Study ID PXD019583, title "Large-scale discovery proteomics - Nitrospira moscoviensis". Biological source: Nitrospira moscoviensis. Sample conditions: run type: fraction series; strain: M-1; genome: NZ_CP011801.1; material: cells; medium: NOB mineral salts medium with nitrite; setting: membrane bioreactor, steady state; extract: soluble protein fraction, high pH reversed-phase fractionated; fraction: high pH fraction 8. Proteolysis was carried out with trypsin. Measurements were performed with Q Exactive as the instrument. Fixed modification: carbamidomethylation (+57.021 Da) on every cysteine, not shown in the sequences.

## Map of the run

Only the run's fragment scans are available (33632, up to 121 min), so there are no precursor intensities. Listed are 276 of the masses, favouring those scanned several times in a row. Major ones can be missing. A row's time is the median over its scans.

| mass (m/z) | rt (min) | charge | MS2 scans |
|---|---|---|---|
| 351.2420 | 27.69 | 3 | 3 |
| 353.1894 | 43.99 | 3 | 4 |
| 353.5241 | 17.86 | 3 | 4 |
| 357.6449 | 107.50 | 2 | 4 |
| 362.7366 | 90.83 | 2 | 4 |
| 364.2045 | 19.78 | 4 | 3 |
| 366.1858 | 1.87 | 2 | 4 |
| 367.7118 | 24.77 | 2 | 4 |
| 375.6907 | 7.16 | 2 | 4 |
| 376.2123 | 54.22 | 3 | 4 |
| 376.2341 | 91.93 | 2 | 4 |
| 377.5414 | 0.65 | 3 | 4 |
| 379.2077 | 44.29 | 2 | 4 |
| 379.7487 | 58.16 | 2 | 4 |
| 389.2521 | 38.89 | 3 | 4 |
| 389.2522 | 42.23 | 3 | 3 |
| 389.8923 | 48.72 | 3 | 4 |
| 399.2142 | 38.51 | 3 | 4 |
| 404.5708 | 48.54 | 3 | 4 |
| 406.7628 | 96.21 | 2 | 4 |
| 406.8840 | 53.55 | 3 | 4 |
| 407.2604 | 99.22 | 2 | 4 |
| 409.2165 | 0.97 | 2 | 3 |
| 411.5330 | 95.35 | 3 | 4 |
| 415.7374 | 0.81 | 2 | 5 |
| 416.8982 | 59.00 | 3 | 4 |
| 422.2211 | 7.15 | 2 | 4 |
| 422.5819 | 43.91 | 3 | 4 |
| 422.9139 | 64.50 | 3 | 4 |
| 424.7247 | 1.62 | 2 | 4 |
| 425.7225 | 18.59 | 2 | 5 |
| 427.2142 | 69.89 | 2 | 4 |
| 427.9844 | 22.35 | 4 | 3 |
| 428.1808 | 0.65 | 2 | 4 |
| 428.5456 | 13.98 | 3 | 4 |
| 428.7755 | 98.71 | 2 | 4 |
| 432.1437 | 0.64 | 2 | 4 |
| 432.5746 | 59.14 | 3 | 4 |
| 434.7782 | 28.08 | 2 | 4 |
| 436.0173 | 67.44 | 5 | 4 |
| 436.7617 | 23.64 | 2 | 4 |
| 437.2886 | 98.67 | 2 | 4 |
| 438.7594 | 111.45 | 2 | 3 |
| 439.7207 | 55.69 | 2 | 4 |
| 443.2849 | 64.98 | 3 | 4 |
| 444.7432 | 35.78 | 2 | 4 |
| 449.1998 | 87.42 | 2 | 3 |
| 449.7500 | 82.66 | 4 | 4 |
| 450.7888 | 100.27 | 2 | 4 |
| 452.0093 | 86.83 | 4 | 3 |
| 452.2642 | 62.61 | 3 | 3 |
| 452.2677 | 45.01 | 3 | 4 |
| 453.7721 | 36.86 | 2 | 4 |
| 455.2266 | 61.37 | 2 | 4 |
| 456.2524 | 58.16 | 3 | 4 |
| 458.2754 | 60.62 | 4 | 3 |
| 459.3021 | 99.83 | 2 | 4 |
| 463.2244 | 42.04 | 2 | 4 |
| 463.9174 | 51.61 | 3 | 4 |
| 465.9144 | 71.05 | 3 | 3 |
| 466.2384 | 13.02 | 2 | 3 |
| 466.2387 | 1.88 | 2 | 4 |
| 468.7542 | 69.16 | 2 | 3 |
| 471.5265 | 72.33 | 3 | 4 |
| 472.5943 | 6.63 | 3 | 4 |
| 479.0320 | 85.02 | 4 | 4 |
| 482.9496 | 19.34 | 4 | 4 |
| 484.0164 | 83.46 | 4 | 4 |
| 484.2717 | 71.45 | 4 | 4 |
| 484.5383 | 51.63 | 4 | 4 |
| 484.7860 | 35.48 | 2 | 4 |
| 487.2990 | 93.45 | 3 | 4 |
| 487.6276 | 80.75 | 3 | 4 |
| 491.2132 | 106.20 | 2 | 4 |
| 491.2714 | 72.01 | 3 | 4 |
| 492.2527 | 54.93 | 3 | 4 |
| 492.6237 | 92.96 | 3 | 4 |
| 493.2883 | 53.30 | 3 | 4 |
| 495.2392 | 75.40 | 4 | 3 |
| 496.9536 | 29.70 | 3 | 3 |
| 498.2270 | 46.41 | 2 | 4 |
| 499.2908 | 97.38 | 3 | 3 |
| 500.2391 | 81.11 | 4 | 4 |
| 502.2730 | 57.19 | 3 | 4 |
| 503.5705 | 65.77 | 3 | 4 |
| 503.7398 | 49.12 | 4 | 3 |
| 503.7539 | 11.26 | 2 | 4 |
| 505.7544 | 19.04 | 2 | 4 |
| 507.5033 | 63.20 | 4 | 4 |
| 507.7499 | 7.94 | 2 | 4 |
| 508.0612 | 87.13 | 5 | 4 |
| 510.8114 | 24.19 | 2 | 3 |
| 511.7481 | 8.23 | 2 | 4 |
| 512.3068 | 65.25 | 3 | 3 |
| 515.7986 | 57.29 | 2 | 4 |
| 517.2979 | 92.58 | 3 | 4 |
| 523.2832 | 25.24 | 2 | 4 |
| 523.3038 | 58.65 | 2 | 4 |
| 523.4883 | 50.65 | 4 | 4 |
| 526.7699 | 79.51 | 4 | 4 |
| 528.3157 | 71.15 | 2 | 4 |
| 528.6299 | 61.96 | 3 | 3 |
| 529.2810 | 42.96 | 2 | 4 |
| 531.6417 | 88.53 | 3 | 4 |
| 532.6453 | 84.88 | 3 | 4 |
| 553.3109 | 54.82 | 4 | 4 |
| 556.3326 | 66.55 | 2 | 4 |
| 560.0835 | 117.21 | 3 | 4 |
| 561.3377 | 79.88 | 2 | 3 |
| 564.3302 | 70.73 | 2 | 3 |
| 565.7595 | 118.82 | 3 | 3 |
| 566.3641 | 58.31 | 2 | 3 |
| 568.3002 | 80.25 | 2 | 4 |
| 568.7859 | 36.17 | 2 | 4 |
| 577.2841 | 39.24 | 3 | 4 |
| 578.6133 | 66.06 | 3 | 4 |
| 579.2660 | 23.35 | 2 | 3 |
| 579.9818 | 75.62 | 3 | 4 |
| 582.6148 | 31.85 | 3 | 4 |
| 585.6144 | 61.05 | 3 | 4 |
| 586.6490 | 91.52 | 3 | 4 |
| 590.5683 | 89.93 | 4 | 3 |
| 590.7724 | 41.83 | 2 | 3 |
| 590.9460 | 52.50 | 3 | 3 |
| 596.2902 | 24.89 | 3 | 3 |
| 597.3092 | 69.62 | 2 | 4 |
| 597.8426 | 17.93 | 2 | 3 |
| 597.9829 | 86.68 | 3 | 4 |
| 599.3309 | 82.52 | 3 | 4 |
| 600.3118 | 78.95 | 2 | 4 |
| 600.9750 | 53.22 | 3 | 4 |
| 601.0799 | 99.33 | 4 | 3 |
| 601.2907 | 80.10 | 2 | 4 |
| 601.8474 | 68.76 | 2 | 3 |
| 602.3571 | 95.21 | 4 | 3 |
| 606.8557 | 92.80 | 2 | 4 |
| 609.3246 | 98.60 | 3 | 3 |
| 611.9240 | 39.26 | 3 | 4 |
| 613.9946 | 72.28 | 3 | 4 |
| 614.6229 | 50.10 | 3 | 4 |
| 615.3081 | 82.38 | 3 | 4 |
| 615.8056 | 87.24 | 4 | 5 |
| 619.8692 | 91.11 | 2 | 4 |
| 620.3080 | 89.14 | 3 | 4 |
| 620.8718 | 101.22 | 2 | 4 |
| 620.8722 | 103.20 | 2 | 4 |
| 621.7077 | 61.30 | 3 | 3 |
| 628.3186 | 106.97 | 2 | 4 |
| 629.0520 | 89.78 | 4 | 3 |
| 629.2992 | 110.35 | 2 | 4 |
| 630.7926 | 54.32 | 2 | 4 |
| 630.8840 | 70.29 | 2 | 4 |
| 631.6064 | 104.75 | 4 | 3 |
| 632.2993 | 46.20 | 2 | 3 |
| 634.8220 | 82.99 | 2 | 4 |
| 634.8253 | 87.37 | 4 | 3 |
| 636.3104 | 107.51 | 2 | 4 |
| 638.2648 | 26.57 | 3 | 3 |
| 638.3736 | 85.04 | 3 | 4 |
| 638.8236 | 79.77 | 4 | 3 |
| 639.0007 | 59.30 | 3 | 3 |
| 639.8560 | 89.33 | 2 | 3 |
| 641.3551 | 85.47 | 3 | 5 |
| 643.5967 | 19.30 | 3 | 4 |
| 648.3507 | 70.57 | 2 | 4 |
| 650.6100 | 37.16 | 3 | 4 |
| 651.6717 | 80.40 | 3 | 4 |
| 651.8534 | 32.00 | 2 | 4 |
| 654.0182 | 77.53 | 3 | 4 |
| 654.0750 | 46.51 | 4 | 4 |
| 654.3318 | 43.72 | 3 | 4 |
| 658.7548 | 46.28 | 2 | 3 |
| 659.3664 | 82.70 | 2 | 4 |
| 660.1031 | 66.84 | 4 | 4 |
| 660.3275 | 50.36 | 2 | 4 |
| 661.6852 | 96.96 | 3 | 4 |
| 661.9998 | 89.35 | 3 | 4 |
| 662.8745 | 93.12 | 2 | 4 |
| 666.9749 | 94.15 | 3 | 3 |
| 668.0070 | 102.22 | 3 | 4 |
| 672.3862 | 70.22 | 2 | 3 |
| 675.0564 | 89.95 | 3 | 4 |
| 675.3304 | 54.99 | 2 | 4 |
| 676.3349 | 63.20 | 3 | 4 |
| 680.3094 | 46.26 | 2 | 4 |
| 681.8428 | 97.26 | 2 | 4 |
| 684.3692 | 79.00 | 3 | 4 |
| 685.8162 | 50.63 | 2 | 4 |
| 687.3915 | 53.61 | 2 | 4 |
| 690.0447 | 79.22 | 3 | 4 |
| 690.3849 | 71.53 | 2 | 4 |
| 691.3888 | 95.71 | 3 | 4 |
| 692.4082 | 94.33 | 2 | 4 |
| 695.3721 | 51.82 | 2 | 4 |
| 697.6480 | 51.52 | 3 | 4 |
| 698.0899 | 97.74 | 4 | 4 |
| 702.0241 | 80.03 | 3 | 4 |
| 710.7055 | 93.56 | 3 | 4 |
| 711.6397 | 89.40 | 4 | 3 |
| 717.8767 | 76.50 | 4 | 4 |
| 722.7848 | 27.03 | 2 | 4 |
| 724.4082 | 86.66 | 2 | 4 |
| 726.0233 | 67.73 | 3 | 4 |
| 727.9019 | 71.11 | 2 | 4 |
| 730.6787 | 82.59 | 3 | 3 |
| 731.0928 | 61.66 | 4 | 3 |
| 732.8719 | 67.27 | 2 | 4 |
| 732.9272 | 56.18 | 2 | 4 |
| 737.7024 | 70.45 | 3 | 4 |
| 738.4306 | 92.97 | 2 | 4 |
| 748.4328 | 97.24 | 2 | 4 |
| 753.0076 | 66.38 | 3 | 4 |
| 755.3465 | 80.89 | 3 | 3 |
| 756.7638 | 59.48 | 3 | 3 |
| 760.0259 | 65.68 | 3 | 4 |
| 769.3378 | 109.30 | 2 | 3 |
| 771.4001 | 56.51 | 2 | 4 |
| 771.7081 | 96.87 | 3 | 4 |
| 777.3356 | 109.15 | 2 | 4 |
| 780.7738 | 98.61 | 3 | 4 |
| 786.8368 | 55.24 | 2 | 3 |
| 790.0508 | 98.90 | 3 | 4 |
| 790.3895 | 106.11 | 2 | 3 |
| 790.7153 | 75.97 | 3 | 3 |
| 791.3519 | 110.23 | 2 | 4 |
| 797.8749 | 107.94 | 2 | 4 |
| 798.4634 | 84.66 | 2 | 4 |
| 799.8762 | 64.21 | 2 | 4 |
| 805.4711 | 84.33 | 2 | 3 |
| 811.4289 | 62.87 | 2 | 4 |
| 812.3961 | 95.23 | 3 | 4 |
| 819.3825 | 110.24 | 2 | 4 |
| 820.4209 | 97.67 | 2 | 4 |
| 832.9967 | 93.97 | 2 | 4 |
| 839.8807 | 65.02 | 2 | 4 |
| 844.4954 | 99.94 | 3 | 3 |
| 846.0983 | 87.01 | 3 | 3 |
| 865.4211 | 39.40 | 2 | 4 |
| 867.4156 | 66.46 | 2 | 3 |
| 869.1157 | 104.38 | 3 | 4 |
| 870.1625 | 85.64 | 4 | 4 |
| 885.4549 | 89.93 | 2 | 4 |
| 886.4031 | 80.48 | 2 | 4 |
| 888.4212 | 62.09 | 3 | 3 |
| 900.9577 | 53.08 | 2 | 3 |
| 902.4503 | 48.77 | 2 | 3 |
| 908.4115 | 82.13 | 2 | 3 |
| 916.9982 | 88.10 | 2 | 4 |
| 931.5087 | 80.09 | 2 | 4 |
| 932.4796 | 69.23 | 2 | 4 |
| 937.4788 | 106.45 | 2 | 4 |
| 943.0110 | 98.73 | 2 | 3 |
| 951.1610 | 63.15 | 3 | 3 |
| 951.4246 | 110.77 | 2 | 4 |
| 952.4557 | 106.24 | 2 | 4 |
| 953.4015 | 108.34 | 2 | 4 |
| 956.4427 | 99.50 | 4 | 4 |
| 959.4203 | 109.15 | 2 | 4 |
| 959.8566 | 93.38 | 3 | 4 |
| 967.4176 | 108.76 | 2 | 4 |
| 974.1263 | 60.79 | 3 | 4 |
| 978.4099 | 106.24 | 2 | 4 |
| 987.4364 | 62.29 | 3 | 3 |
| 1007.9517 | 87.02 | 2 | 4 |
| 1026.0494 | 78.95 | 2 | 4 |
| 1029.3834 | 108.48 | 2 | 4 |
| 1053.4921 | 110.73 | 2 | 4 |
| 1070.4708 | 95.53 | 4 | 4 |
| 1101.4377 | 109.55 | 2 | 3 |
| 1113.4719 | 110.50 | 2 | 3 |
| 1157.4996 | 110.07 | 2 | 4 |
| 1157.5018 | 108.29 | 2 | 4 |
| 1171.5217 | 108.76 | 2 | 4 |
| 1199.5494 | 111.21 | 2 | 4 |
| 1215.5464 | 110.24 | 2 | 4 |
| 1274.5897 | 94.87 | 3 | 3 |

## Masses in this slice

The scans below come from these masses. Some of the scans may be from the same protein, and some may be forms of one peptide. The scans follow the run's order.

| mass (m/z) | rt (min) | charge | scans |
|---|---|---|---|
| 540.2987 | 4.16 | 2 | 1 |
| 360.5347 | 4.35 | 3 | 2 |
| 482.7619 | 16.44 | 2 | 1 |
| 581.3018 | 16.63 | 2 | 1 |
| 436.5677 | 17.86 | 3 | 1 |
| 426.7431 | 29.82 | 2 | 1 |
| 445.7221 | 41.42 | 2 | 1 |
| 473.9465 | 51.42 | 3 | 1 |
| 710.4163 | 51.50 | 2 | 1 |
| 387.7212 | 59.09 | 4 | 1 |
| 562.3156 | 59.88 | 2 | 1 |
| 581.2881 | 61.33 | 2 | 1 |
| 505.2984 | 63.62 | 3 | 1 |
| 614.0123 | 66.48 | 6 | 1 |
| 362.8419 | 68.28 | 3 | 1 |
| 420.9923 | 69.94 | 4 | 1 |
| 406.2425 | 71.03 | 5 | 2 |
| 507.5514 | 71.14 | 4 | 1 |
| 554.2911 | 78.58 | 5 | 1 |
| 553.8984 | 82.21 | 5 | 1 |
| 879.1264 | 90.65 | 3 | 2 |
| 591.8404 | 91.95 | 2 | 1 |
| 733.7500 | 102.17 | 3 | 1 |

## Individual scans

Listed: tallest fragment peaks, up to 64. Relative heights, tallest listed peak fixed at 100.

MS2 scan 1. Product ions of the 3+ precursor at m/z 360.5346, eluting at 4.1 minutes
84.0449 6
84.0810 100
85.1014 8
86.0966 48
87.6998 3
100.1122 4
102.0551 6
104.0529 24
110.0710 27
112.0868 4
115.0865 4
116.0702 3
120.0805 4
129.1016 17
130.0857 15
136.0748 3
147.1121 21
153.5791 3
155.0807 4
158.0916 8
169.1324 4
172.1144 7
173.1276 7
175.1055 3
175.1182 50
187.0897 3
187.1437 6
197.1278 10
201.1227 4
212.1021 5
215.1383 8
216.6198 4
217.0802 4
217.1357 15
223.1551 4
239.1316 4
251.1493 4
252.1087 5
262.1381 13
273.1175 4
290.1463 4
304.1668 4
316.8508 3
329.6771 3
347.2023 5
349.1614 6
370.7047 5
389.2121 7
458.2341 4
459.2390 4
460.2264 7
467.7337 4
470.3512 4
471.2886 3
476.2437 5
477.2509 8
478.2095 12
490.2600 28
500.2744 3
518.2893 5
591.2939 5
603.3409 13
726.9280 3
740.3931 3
First choice: KPNHITVDR
Conf.: 99%
Next best: none in contention
Protein: Antitoxin SocA-like Panacea domain-containing protein (NITMOv2_0917, A0A0K2G8Q2)
Interpreted peaks: 84.0810: immonium K-NH3, 175.1182: y_1, 86.0966: immonium L/I, 490.2600: y_4, 110.0710: immonium H, 603.3409: y_5, 477.2509: b_4, 158.0916: y_1-NH3, 389.2121: y_3, 460.2264: b_4-NH3, 349.1614: internal PNH, 370.7047: y_6(2+), 467.7337: y_8-NH3(2+), 112.0868: immonium R-NH3, 239.1316: b_4(2+), 459.2390: b_4-H2O, 290.1463: y_2, 273.1175: y_2-NH3, 740.3931: y_6

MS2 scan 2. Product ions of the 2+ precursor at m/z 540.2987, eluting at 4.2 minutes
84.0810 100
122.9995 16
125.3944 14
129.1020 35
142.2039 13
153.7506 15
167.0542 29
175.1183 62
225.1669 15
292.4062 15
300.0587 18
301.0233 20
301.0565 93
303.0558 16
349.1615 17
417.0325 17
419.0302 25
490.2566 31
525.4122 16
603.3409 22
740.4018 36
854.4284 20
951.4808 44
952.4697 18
The same neutral mass as scan 1, in a different charge state and at about the same time. Shared peaks include that scan's y_1, y_4, y_5 and y_6.
First choice: KPNHITVDR
Conf.: 99%
Next best: none in contention
Protein: Antitoxin SocA-like Panacea domain-containing protein (NITMOv2_0917, A0A0K2G8Q2)
Interpreted peaks: 84.0810: immonium K-NH3, 175.1183: y_1, 740.4018: y_6, 490.2566: y_4, 603.3409: y_5, 349.1615: internal PNH

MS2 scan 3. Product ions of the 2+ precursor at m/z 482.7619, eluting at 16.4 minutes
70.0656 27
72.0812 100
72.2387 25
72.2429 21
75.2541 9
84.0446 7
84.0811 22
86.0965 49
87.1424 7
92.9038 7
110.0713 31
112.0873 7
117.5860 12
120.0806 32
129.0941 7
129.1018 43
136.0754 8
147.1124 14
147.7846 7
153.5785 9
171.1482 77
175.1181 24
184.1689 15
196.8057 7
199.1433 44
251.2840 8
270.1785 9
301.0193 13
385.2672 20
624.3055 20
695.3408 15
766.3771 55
First choice: VVAAGYTQR
Conf.: 99%
Next best: none in contention
Protein: Carboxymuconolactone decarboxylase-like domain-containing protein (NITMOv2_4237, A0A0K2GI55)
Interpreted peaks: 72.0812: immonium V, 171.1482: a_2, 766.3771: y_7, 199.1433: b_2, 175.1181: y_1, 624.3055: y_5, 695.3408: y_6, 270.1785: b_3, 136.0754: immonium Y, 84.0446: immonium Q-NH3, 112.0873: immonium R-NH3

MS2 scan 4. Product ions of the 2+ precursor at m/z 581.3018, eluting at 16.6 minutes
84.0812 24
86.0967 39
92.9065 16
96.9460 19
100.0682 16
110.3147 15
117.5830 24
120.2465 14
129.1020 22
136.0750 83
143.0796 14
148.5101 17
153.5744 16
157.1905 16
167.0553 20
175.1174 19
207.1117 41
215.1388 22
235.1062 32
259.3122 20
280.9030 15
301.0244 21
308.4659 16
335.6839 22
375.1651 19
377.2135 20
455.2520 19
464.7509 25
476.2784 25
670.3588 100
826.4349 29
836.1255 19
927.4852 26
First choice: YATGVGHVTTR
Conf.: 99%
Next best: none in contention
Protein: Putative Sulfite reductase, contains SirA-like domain (NITMOv2_0334, A0A0K2G838)
Interpreted peaks: 670.3588: y_6, 136.0750: immonium Y, 207.1117: a_2, 235.1062: b_2, 826.4349: y_8, 927.4852: y_9, 476.2784: y_4, 335.6839: y_6(2+), 377.2135: y_3, 375.1651: b_4-H2O, 175.1174: y_1, 455.2520: y_9-H2O(2+)

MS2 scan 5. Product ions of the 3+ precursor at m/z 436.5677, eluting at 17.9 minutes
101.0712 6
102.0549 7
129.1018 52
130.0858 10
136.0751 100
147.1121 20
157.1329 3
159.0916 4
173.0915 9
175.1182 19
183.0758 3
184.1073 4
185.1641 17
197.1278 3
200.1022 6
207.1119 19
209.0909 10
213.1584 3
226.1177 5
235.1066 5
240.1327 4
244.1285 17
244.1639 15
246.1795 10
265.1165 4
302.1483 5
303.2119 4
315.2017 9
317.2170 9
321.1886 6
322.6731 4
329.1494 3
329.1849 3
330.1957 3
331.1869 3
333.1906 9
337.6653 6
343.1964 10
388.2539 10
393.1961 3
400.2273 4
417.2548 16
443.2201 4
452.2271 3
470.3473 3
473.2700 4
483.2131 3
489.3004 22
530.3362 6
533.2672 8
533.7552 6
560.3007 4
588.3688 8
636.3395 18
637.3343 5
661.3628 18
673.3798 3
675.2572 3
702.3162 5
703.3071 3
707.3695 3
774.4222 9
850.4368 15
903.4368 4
First choice: QKQDGYVTAAVK
Conf.: 99%
Next best: none in contention
Protein: Putative Sulfite reductase, contains SirA-like domain (NITMOv2_0334, A0A0K2G838)
Interpreted peaks: 136.0751: immonium Y, 129.1018: y_1-H2O, 489.3004: y_5, 147.1121: y_1, 244.1285: internal TAA, 246.1795: y_2, 343.1964: internal VTAA, 388.2539: y_4, 130.0858: y_1-NH3, 317.2170: y_3, 588.3688: y_6, 101.0712: a_1, 226.1177: internal TAA-H2O, 702.3162: b_6-H2O, 240.1327: b_2-NH3, 184.1073: b_3-H2O(2+), 703.3071: b_6-NH3, 483.2131: b_4-NH3

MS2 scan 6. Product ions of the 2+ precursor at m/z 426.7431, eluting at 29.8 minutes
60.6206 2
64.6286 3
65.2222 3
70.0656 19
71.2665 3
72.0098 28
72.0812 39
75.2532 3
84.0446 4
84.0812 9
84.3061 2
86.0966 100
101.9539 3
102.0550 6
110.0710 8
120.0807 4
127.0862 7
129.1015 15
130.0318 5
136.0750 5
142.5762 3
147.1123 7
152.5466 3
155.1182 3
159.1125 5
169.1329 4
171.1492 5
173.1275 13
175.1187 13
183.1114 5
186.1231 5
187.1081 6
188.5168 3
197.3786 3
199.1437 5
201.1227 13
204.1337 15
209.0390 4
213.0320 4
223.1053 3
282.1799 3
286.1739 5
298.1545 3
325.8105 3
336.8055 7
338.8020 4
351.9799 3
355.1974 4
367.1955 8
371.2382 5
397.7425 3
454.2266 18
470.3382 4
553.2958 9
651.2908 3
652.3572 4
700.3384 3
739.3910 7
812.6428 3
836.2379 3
First choice: LSVVSYGK
Conf.: 99%
Next best: none in contention
Protein: Peptidoglycan-associated protein (pal, A0A0K2GHI3)
Interpreted peaks: 86.0966: immonium L/I, 72.0812: immonium V, 454.2266: y_4, 129.1015: y_1-H2O, 204.1337: y_2, 173.1275: a_2, 201.1227: b_2, 553.2958: y_5, 84.0812: immonium K-NH3, 367.1955: y_3, 147.1123: y_1, 739.3910: y_7, 187.1081: y_2-NH3, 136.0750: immonium Y, 186.1231: y_2-H2O, 286.1739: internal SVV, 183.1114: b_2-H2O, 171.1492: internal VV-CO, 199.1437: internal VV, 652.3572: y_6, 282.1799: b_3-H2O

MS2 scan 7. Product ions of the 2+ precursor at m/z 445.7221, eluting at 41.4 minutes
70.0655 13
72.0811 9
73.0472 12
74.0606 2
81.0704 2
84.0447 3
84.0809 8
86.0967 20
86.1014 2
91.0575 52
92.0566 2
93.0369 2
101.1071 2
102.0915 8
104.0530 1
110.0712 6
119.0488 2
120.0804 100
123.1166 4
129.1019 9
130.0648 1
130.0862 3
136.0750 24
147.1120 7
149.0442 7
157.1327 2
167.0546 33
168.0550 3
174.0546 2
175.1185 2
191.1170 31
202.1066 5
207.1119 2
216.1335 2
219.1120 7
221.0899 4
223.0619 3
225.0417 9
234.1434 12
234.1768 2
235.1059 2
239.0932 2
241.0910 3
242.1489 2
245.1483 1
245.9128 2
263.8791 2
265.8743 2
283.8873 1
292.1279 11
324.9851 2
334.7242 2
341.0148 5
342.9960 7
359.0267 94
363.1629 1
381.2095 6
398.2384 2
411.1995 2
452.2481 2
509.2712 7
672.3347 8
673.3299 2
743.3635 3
First choice: FAYGAFSK
Conf.: 99%
Next best: none in contention
Protein: Antitoxin SocA-like Panacea domain-containing protein (NITMOv2_0917, A0A0K2G8Q2)
Interpreted peaks: 120.0804: immonium F, 191.1170: a_2, 136.0750: immonium Y, 234.1434: y_2, 292.1279: internal AYG, 129.1019: y_1-H2O, 672.3347: y_6, 84.0809: immonium K-NH3, 219.1120: b_2, 509.2712: y_5, 147.1120: y_1, 381.2095: y_3, 130.0862: y_1-NH3, 743.3635: y_7, 216.1335: y_2-H2O, 101.1071: immonium K, 452.2481: y_4, 363.1629: internal AYGA

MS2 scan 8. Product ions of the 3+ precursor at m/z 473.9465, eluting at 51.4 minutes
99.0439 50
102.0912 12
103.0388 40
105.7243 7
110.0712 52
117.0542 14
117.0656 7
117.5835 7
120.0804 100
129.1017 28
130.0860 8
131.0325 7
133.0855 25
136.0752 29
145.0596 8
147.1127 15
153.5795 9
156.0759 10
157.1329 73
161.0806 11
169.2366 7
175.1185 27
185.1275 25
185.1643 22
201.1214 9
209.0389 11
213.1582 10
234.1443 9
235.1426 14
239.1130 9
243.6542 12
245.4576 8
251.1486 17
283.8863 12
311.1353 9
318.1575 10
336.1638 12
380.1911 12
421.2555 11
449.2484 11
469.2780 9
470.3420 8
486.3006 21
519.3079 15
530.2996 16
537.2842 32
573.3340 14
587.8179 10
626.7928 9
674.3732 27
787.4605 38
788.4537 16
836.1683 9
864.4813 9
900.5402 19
First choice: LAPTHLLTSPLTR
Conf.: 99%
Next best: none in contention
Protein: Phosphohistidine phosphatase SixA (NITMOv2_2101, A0A0K2GC44)
Interpreted peaks: 157.1329: a_2, 110.0712: immonium H, 787.4605: y_7, 674.3732: y_6, 175.1185: y_1, 185.1275: b_2, 486.3006: y_4, 900.5402: y_8, 519.3079: y_9(2+), 235.1426: y_4-NH3(2+), 573.3340: y_5, 336.1638: internal PTH, 243.6542: y_4(2+), 449.2484: internal PTHL, 469.2780: y_4-NH3

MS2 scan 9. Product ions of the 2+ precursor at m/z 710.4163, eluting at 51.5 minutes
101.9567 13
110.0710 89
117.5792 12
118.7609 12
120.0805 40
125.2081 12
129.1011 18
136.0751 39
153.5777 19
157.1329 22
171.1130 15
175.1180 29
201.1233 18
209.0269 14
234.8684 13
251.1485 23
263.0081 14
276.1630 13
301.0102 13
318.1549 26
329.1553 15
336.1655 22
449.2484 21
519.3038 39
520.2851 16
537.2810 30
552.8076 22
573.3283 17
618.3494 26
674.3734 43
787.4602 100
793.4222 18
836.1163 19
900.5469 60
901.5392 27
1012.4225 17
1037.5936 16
The same neutral mass as scan 8, in a different charge state and at about the same time. The peaks in common include scan 8's y_1, y_5, y_6, y_7, y_8 and y_9(2+).
First choice: LAPTHLLTSPLTR
Conf.: 99%
Next best: none in contention
Protein: Phosphohistidine phosphatase SixA (NITMOv2_2101, A0A0K2GC44)
Interpreted peaks: 787.4602: y_7, 110.0710: immonium H, 900.5469: y_8, 674.3734: y_6, 519.3038: y_9(2+), 175.1180: y_1, 618.3494: y_11(2+), 318.1549: internal PTH-H2O, 251.1485: internal HL, 157.1329: a_2, 336.1655: internal PTH, 449.2484: internal PTHL, 573.3283: y_5, 520.2851: b_5, 1037.5936: y_9, 276.1630: y_2

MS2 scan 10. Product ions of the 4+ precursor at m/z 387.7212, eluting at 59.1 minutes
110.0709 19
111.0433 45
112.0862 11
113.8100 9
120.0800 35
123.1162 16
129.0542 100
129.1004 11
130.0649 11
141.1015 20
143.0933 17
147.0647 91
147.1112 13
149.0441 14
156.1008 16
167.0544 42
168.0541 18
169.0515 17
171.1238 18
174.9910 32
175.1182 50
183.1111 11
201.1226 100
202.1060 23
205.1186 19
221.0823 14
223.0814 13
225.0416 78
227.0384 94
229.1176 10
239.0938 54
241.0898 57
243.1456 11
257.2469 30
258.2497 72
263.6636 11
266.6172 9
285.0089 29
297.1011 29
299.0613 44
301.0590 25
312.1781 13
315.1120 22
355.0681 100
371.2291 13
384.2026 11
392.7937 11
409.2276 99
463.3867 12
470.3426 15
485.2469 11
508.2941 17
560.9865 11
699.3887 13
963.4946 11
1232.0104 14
First choice: DIVFHTTLLVPHR
Conf.: 90%
Next best: none in contention
Protein: Antitoxin SocA-like Panacea domain-containing protein (NITMOv2_0917, A0A0K2G8Q2)
Interpreted peaks: 201.1226: a_2, 409.2276: y_3, 175.1182: y_1, 120.0800: immonium F, 205.1186: y_3(2+), 110.0709: immonium H, 508.2941: y_4, 312.1781: y_2, 112.0862: immonium R-NH3, 485.2469: internal VFHT, 384.2026: internal VFH, 229.1176: b_2

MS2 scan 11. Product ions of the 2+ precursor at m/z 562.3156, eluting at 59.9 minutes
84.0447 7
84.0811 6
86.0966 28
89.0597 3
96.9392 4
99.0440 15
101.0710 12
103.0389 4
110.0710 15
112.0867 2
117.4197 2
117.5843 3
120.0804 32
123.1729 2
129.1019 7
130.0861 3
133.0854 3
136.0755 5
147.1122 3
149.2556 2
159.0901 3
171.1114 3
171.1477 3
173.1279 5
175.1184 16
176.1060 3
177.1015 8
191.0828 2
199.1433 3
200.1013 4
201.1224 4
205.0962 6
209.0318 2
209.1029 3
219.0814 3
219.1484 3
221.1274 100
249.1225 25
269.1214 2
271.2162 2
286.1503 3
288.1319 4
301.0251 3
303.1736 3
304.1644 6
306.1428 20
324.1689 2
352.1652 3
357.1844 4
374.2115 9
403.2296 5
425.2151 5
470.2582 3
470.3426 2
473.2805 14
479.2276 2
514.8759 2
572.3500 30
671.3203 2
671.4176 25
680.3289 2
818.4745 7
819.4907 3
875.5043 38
First choice: TFGFVVVAQR
Conf.: 99%
Next best: none in contention
Protein: YcfA family protein (NITMOv2_4788, A0A0K2GJP0)
Interpreted peaks: 221.1274: a_2, 875.5043: y_8, 120.0804: immonium F, 572.3500: y_5, 249.1225: b_2, 671.4176: y_6, 306.1428: b_3, 175.1184: y_1, 473.2805: y_4, 101.0710: immonium Q, 374.2115: y_3, 177.1015: internal FG-CO, 818.4745: y_7, 84.0447: immonium Q-NH3, 304.1644: internal GFV, 205.0962: internal FG, 403.2296: internal GFVV, 200.1013: internal AQ, 357.1844: y_3-NH3, 288.1319: b_3-H2O, 303.1736: y_2, 352.1652: internal FGF, 171.1114: internal VA, 286.1503: y_2-NH3, 171.1477: internal VV-CO, 199.1433: internal VV, 112.0867: immonium R-NH3

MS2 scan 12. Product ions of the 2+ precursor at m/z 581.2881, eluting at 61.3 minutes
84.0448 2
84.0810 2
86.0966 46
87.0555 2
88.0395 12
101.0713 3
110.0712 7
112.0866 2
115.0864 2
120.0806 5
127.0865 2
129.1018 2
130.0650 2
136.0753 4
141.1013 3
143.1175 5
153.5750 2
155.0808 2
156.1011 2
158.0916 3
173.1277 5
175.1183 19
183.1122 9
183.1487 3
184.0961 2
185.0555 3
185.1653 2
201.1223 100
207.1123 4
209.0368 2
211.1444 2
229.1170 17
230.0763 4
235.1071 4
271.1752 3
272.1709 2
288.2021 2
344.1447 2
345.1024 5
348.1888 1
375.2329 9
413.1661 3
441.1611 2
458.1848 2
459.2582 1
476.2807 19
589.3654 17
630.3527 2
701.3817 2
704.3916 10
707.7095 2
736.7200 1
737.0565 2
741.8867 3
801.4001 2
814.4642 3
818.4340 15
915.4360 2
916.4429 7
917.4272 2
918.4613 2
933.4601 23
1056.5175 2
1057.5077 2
First choice: DLDNDLTSLR
Conf.: 99%
Next best: none in contention
Protein: Antitoxin SocA-like Panacea domain-containing protein (NITMOv2_0917, A0A0K2G8Q2)
Interpreted peaks: 201.1223: a_2, 86.0966: immonium L/I, 933.4601: y_8, 175.1183: y_1, 476.2807: y_4, 229.1170: b_2, 589.3654: y_5, 818.4340: y_7, 88.0395: a_1, 704.3916: y_6, 375.2329: y_3, 345.1024: internal DND, 230.0763: internal DN, 271.1752: y_2-NH3, 158.0916: y_1-NH3, 288.2021: y_2, 87.0555: immonium N, 801.4001: y_7-NH3, 344.1447: b_3, 458.1848: b_4, 112.0866: immonium R-NH3, 441.1611: b_4-NH3, 459.2582: y_4-NH3

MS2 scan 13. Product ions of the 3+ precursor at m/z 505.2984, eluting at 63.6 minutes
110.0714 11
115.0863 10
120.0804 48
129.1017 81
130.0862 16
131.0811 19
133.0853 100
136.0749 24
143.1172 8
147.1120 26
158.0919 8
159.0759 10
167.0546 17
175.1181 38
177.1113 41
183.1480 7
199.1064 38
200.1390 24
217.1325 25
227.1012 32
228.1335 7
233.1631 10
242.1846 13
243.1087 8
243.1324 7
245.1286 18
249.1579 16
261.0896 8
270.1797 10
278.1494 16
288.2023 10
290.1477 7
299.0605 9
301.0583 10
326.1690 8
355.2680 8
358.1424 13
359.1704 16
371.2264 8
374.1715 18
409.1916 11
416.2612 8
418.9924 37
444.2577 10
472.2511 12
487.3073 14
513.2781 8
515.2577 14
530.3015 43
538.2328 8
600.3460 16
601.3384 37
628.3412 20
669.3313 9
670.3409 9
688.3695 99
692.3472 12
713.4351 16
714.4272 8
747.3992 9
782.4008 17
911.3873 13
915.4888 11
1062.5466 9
First choice: IKIPFGGISANQLR
Conf.: 99%
Next best: none in contention
Protein: Putative Sulfite reductase, contains SirA-like domain (NITMOv2_0334, A0A0K2G838)
Interpreted peaks: 688.3695: y_6, 120.0804: immonium F, 530.3015: y_4, 175.1181: y_1, 601.3384: y_5, 628.3412: y_12-NH3(2+), 713.4351: b_7, 359.1704: internal PFGG, 242.1846: b_2, 472.2511: internal PFGGI, 915.4888: y_9, 288.2023: y_2, 158.0919: y_1-NH3, 513.2781: y_4-NH3, 355.2680: b_3, 416.2612: y_3, 228.1335: internal GGI

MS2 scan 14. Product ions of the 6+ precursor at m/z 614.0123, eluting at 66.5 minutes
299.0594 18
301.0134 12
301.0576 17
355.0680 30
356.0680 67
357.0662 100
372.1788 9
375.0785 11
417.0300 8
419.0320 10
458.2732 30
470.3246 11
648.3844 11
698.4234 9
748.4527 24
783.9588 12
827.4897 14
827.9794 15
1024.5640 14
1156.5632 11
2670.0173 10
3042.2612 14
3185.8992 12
First choice: unknown

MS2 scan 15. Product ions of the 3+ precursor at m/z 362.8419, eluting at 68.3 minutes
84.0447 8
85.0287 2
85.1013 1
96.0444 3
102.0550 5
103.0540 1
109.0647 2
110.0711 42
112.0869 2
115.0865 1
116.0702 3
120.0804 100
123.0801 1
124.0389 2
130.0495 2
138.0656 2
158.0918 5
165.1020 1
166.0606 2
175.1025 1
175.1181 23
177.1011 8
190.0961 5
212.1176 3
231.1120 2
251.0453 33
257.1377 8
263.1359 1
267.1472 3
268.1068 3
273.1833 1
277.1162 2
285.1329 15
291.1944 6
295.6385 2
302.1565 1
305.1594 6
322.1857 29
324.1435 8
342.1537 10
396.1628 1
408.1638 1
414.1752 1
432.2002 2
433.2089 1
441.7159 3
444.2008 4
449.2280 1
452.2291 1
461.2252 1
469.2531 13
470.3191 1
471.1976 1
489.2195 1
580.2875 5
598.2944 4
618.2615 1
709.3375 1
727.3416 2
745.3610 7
First choice: GFHFEFFR
Conf.: 99%
Next best: none in contention
Protein: Antitoxin SocA-like Panacea domain-containing protein (NITMOv2_0917, A0A0K2G8Q2)
Interpreted peaks: 120.0804: immonium F, 110.0711: immonium H, 322.1857: y_2, 175.1181: y_1, 285.1329: internal FH, 469.2531: y_3, 342.1537: b_3, 177.1011: a_2, 84.0447: immonium E-H2O, 324.1435: b_3-H2O, 257.1377: internal FH-CO, 745.3610: y_5, 305.1594: y_2-NH3, 102.0550: immonium E, 158.0918: y_1-NH3, 580.2875: y_4-H2O, 598.2944: y_4, 441.7159: y_6(2+), 277.1162: internal FE, 432.2002: internal FHF, 112.0869: immonium R-NH3, 396.1628: internal HFE-H2O, 461.2252: a_4, 452.2291: y_3-NH3, 618.2615: b_5, 489.2195: b_4, 414.1752: internal HFE

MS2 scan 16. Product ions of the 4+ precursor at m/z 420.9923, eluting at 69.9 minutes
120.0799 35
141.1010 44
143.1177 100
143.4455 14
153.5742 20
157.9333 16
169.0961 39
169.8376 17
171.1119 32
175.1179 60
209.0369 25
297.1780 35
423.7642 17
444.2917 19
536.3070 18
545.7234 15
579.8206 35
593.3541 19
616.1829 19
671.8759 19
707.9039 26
First choice: AVPAAISHLIDVYRR
Conf.: 90%
Next best: none in contention
Protein: Putative Sulfite reductase, contains SirA-like domain (NITMOv2_0334, A0A0K2G838)
Interpreted peaks: 143.1177: a_2, 175.1179: y_1, 141.1010: internal PA-CO, 169.0961: internal PA, 297.1780: y_4(2+), 579.8206: y_9(2+), 171.1119: b_2, 593.3541: y_4, 671.8759: y_11(2+), 536.3070: y_8(2+)

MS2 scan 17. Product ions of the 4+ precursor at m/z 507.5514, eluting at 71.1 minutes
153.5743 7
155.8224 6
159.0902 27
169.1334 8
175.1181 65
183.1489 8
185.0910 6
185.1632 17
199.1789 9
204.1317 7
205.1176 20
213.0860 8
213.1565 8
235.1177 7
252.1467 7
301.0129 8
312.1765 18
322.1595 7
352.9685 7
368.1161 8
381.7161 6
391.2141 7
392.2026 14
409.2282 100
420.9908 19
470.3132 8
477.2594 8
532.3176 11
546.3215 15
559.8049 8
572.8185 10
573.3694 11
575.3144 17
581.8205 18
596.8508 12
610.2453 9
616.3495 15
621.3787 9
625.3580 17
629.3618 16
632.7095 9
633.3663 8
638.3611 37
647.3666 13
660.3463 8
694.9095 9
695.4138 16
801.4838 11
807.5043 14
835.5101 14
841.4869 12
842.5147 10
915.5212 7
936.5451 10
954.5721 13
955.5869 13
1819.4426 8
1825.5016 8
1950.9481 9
Compared with scan 10, the neutral mass is about 479.32 Da heavier. The peaks in common include that scan's y_1, y_2, y_3 and y_3(2+).
First choice: IPIRDIVFHTTLLVPHR
Conf.: 99%
Next best: none in contention
Protein: Antitoxin SocA-like Panacea domain-containing protein (NITMOv2_0917, A0A0K2G8Q2)
Interpreted peaks: 409.2282: y_3, 175.1181: y_1, 638.3611: b_11-H2O(2+), 205.1176: y_3(2+), 312.1765: y_2, 185.1632: internal IV-CO, 546.3215: b_9(2+), 835.5101: y_7, 807.5043: b_7, 392.2026: y_3-NH3, 954.5721: b_8, 647.3666: b_11(2+), 621.3787: y_5, 213.1565: internal IV, 183.1489: a_2, 235.1177: internal PH

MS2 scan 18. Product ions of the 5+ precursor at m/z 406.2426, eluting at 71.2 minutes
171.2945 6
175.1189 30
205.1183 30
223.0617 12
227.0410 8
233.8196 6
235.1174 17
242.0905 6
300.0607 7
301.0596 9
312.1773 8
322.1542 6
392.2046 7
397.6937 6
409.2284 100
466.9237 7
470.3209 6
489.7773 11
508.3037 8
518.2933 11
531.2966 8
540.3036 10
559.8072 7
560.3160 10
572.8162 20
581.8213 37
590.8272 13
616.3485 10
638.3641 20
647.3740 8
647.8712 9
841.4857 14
The same neutral mass as scan 17, at another charge and at about the same time. Recurring here: that scan's b_11(2+), y_1, y_2, y_3 and y_3(2+).
First choice: IPIRDIVFHTTLLVPHR
Conf.: 90%
Next best: none in contention
Protein: Antitoxin SocA-like Panacea domain-containing protein (NITMOv2_0917, A0A0K2G8Q2)
Interpreted peaks: 409.2284: y_3, 175.1189: y_1, 205.1183: y_3(2+), 638.3641: b_11-H2O(2+), 235.1174: internal PH, 647.8712: b_11(2+) iso1, 647.3740: b_11(2+), 312.1773: y_2, 508.3037: y_4, 392.2046: y_3-NH3

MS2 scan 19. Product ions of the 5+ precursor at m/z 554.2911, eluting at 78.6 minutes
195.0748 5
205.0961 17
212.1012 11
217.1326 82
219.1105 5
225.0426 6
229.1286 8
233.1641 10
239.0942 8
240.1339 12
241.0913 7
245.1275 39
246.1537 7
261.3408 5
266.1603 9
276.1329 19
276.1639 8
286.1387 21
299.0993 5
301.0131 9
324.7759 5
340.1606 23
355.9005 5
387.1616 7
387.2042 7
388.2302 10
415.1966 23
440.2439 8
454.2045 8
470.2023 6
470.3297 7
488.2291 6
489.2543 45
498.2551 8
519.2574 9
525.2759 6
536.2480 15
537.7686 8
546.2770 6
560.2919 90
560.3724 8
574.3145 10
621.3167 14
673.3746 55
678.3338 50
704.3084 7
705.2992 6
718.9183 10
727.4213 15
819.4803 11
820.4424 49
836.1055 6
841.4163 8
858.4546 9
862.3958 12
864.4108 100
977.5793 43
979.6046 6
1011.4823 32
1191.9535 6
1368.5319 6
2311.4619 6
First choice: WEAAYTAMGFALPNHKPLTLLQHR picked at isotope +2
Conf.: 60%
Next best: none in contention
Protein: Putative Sulfite reductase, contains SirA-like domain (NITMOv2_0334, A0A0K2G838), if the peptide is right
Interpreted peaks: 977.5793: y_8, 727.4213: y_12(2+), 819.4803: y_14(2+), 718.9183: y_12-NH3(2+), 440.2439: y_3, 704.3084: b_6-H2O, 387.1616: b_3

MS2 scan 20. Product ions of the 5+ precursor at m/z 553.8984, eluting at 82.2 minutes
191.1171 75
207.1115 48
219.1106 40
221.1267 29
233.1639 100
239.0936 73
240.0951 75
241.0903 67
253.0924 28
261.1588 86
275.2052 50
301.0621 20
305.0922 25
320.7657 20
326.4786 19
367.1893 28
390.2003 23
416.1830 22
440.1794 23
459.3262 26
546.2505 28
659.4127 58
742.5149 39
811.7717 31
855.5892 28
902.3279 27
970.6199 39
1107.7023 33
First choice: IAFSGCLHDCALTPIHDIGLLALKK picked at isotope +2
Conf.: 90%
Next best: none in contention
Protein: Putative Sulfite reductase, contains SirA-like domain (NITMOv2_0334, A0A0K2G838)
Interpreted peaks: 659.4127: y_12(2+), 275.2052: y_2, 742.5149: y_7, 970.6199: y_9, 1107.7023: y_10, 855.5892: y_8, 459.3262: y_4, 305.0922: internal SGC

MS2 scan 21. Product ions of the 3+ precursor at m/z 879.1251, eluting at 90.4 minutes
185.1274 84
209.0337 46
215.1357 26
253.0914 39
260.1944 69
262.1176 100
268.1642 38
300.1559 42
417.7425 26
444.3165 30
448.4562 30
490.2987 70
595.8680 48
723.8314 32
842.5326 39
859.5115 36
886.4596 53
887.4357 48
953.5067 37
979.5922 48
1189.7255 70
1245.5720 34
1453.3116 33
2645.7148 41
First choice: IAFSGCLHDCALTPIHDIGLLALK
Conf.: 90%
Next best: none in contention
Protein: Putative Sulfite reductase, contains SirA-like domain (NITMOv2_0334, A0A0K2G838)
Interpreted peaks: 185.1274: b_2, 490.2987: y_9(2+), 1189.7255: y_11, 260.1944: y_2, 979.5922: y_9, 842.5326: y_8, 723.8314: b_13(2+), 444.3165: y_4

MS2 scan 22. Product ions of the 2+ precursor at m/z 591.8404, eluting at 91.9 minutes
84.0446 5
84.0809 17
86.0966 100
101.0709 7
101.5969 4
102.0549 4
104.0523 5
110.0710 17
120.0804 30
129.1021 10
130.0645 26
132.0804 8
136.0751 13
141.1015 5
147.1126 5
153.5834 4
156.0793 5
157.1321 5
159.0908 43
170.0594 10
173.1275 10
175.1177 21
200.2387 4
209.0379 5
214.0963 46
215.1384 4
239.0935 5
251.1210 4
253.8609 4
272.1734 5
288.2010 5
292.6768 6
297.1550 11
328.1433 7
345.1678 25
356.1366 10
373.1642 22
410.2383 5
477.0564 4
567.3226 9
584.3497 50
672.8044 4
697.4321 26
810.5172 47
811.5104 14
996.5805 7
First choice: WWLLPAQLR
Conf.: 99%
Next best: none in contention
Protein: Phosphohistidine phosphatase SixA (NITMOv2_2101, A0A0K2GC44)
Interpreted peaks: 86.0966: immonium L/I, 584.3497: y_5, 810.5172: y_7, 159.0908: immonium W, 697.4321: y_6, 345.1678: a_2, 373.1642: b_2, 175.1177: y_1, 297.1550: internal PAQ, 567.3226: y_5-NH3, 996.5805: y_8, 101.0709: immonium Q, 292.6768: y_5(2+), 84.0446: immonium Q-NH3, 410.2383: internal LPAQ, 288.2010: y_2

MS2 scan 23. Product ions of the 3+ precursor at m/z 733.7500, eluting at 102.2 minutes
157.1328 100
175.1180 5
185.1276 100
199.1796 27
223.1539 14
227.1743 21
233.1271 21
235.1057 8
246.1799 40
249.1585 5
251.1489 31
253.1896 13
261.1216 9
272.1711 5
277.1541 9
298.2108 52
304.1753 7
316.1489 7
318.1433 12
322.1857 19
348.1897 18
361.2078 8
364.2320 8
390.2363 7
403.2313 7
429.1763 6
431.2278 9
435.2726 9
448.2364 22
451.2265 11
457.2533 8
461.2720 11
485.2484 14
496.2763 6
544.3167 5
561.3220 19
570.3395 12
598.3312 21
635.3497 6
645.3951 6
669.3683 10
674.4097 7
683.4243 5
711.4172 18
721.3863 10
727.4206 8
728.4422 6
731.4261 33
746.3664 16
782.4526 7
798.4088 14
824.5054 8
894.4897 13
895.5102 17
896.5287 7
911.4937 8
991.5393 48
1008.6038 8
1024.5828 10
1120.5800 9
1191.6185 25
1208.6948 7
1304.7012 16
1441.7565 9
First choice: ALLLYALHLAEPYGLLSDVK
Conf.: 99%
Next best: none in contention
Protein: Antitoxin SocA-like Panacea domain-containing protein (NITMOv2_0917, A0A0K2G8Q2)
Interpreted peaks: 185.1276: b_2, 157.1328: a_2, 298.2108: b_3, 991.5393: y_9, 246.1799: y_2, 731.4261: y_7, 251.1489: internal LH, 199.1796: internal LL-CO, 1191.6185: y_11, 448.2364: y_4, 227.1743: internal LL, 233.1271: internal PY-CO, 561.3220: y_5, 322.1857: internal ALH, 348.1897: internal LYA, 1304.7012: y_12, 223.1539: internal LH-CO, 485.2484: internal YALH, 894.4897: y_8, 318.1433: internal PYG, 461.2720: internal LLYA, 451.2265: internal HLAE, 721.3863: y_13(2+), 1120.5800: y_10, 1441.7565: y_13, 261.1216: internal PY, 431.2278: internal PYGL, 435.2726: internal ALHL, 277.1541: internal LY, 235.1057: internal YA, 364.2320: internal LHL, 361.2078: y_3, 1208.6948: b_11, 390.2363: internal LLY, 316.1489: internal LSD, 674.4097: y_6, 645.3951: b_6, 496.2763: y_9(2+), 249.1585: internal LY-CO

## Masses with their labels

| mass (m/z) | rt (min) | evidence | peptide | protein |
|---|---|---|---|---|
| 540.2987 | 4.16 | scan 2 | KPNHITVDR | Antitoxin SocA-like Panacea domain-containing protein (A0A0K2G8Q2) |
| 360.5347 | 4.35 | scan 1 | KPNHITVDR | Antitoxin SocA-like Panacea domain-containing protein (A0A0K2G8Q2) |
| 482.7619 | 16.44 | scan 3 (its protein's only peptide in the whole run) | VVAAGYTQR | Carboxymuconolactone decarboxylase-like domain-containing protein (A0A0K2GI55) (rests on one peptide) |
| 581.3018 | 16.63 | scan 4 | YATGVGHVTTR | Putative Sulfite reductase, contains SirA-like domain (A0A0K2G838) |
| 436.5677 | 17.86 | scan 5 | QKQDGYVTAAVK | Putative Sulfite reductase, contains SirA-like domain (A0A0K2G838) |
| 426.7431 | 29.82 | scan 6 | LSVVSYGK | pal |
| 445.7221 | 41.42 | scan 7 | FAYGAFSK | Antitoxin SocA-like Panacea domain-containing protein (A0A0K2G8Q2) |
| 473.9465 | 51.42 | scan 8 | LAPTHLLTSPLTR | Phosphohistidine phosphatase SixA (A0A0K2GC44) |
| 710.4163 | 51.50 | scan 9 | LAPTHLLTSPLTR | Phosphohistidine phosphatase SixA (A0A0K2GC44) |
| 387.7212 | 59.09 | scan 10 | DIVFHTTLLVPHR | Antitoxin SocA-like Panacea domain-containing protein (A0A0K2G8Q2) |
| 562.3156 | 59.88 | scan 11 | TFGFVVVAQR | YcfA family protein (A0A0K2GJP0) |
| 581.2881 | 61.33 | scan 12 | DLDNDLTSLR | Antitoxin SocA-like Panacea domain-containing protein (A0A0K2G8Q2) |
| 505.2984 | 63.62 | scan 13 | IKIPFGGISANQLR | Putative Sulfite reductase, contains SirA-like domain (A0A0K2G838) |
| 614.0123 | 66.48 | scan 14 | unlabelled | - |
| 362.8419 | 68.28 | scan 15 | GFHFEFFR | Antitoxin SocA-like Panacea domain-containing protein (A0A0K2G8Q2) |
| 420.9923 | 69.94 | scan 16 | AVPAAISHLIDVYRR | Putative Sulfite reductase, contains SirA-like domain (A0A0K2G838) |
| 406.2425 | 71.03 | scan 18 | IPIRDIVFHTTLLVPHR | Antitoxin SocA-like Panacea domain-containing protein (A0A0K2G8Q2) |
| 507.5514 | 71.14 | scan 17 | IPIRDIVFHTTLLVPHR | Antitoxin SocA-like Panacea domain-containing protein (A0A0K2G8Q2) |
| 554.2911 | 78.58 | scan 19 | WEAAYTAMGFALPNHKPLTLLQHR picked at isotope +2 (uncertain) | Putative Sulfite reductase, contains SirA-like domain (A0A0K2G838), if the peptide is right |
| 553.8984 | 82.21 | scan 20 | IAFSGCLHDCALTPIHDIGLLALKK picked at isotope +2 | Putative Sulfite reductase, contains SirA-like domain (A0A0K2G838) |
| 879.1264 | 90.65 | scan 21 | IAFSGCLHDCALTPIHDIGLLALK | Putative Sulfite reductase, contains SirA-like domain (A0A0K2G838) |
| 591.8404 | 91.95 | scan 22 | WWLLPAQLR | Phosphohistidine phosphatase SixA (A0A0K2GC44) |
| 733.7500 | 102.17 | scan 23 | ALLLYALHLAEPYGLLSDVK | Antitoxin SocA-like Panacea domain-containing protein (A0A0K2G8Q2) |

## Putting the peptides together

- Scans 1, 2, 7, 10, 12, 15, 17, 18 and 23: 7 peptides of Antitoxin SocA-like Panacea domain-containing protein (NITMOv2_0917, A0A0K2G8Q2). These scans cover residues 3-31, 50-75 and 148-164 of its 198 residues.
- Scans 4, 5, 13, 16, 20 and 21: 6 peptides of Putative Sulfite reductase, contains SirA-like domain (NITMOv2_0334, A0A0K2G838). These scans cover residues 67-80, 89-99, 179-203, 345-356 and 523-537 of its 832 residues. Scan 19 may belong here too.
- Scans 8, 9 and 22: 2 peptides of Phosphohistidine phosphatase SixA (NITMOv2_2101, A0A0K2GC44). These scans cover residues 46-58 and 154-162 of its 173 residues.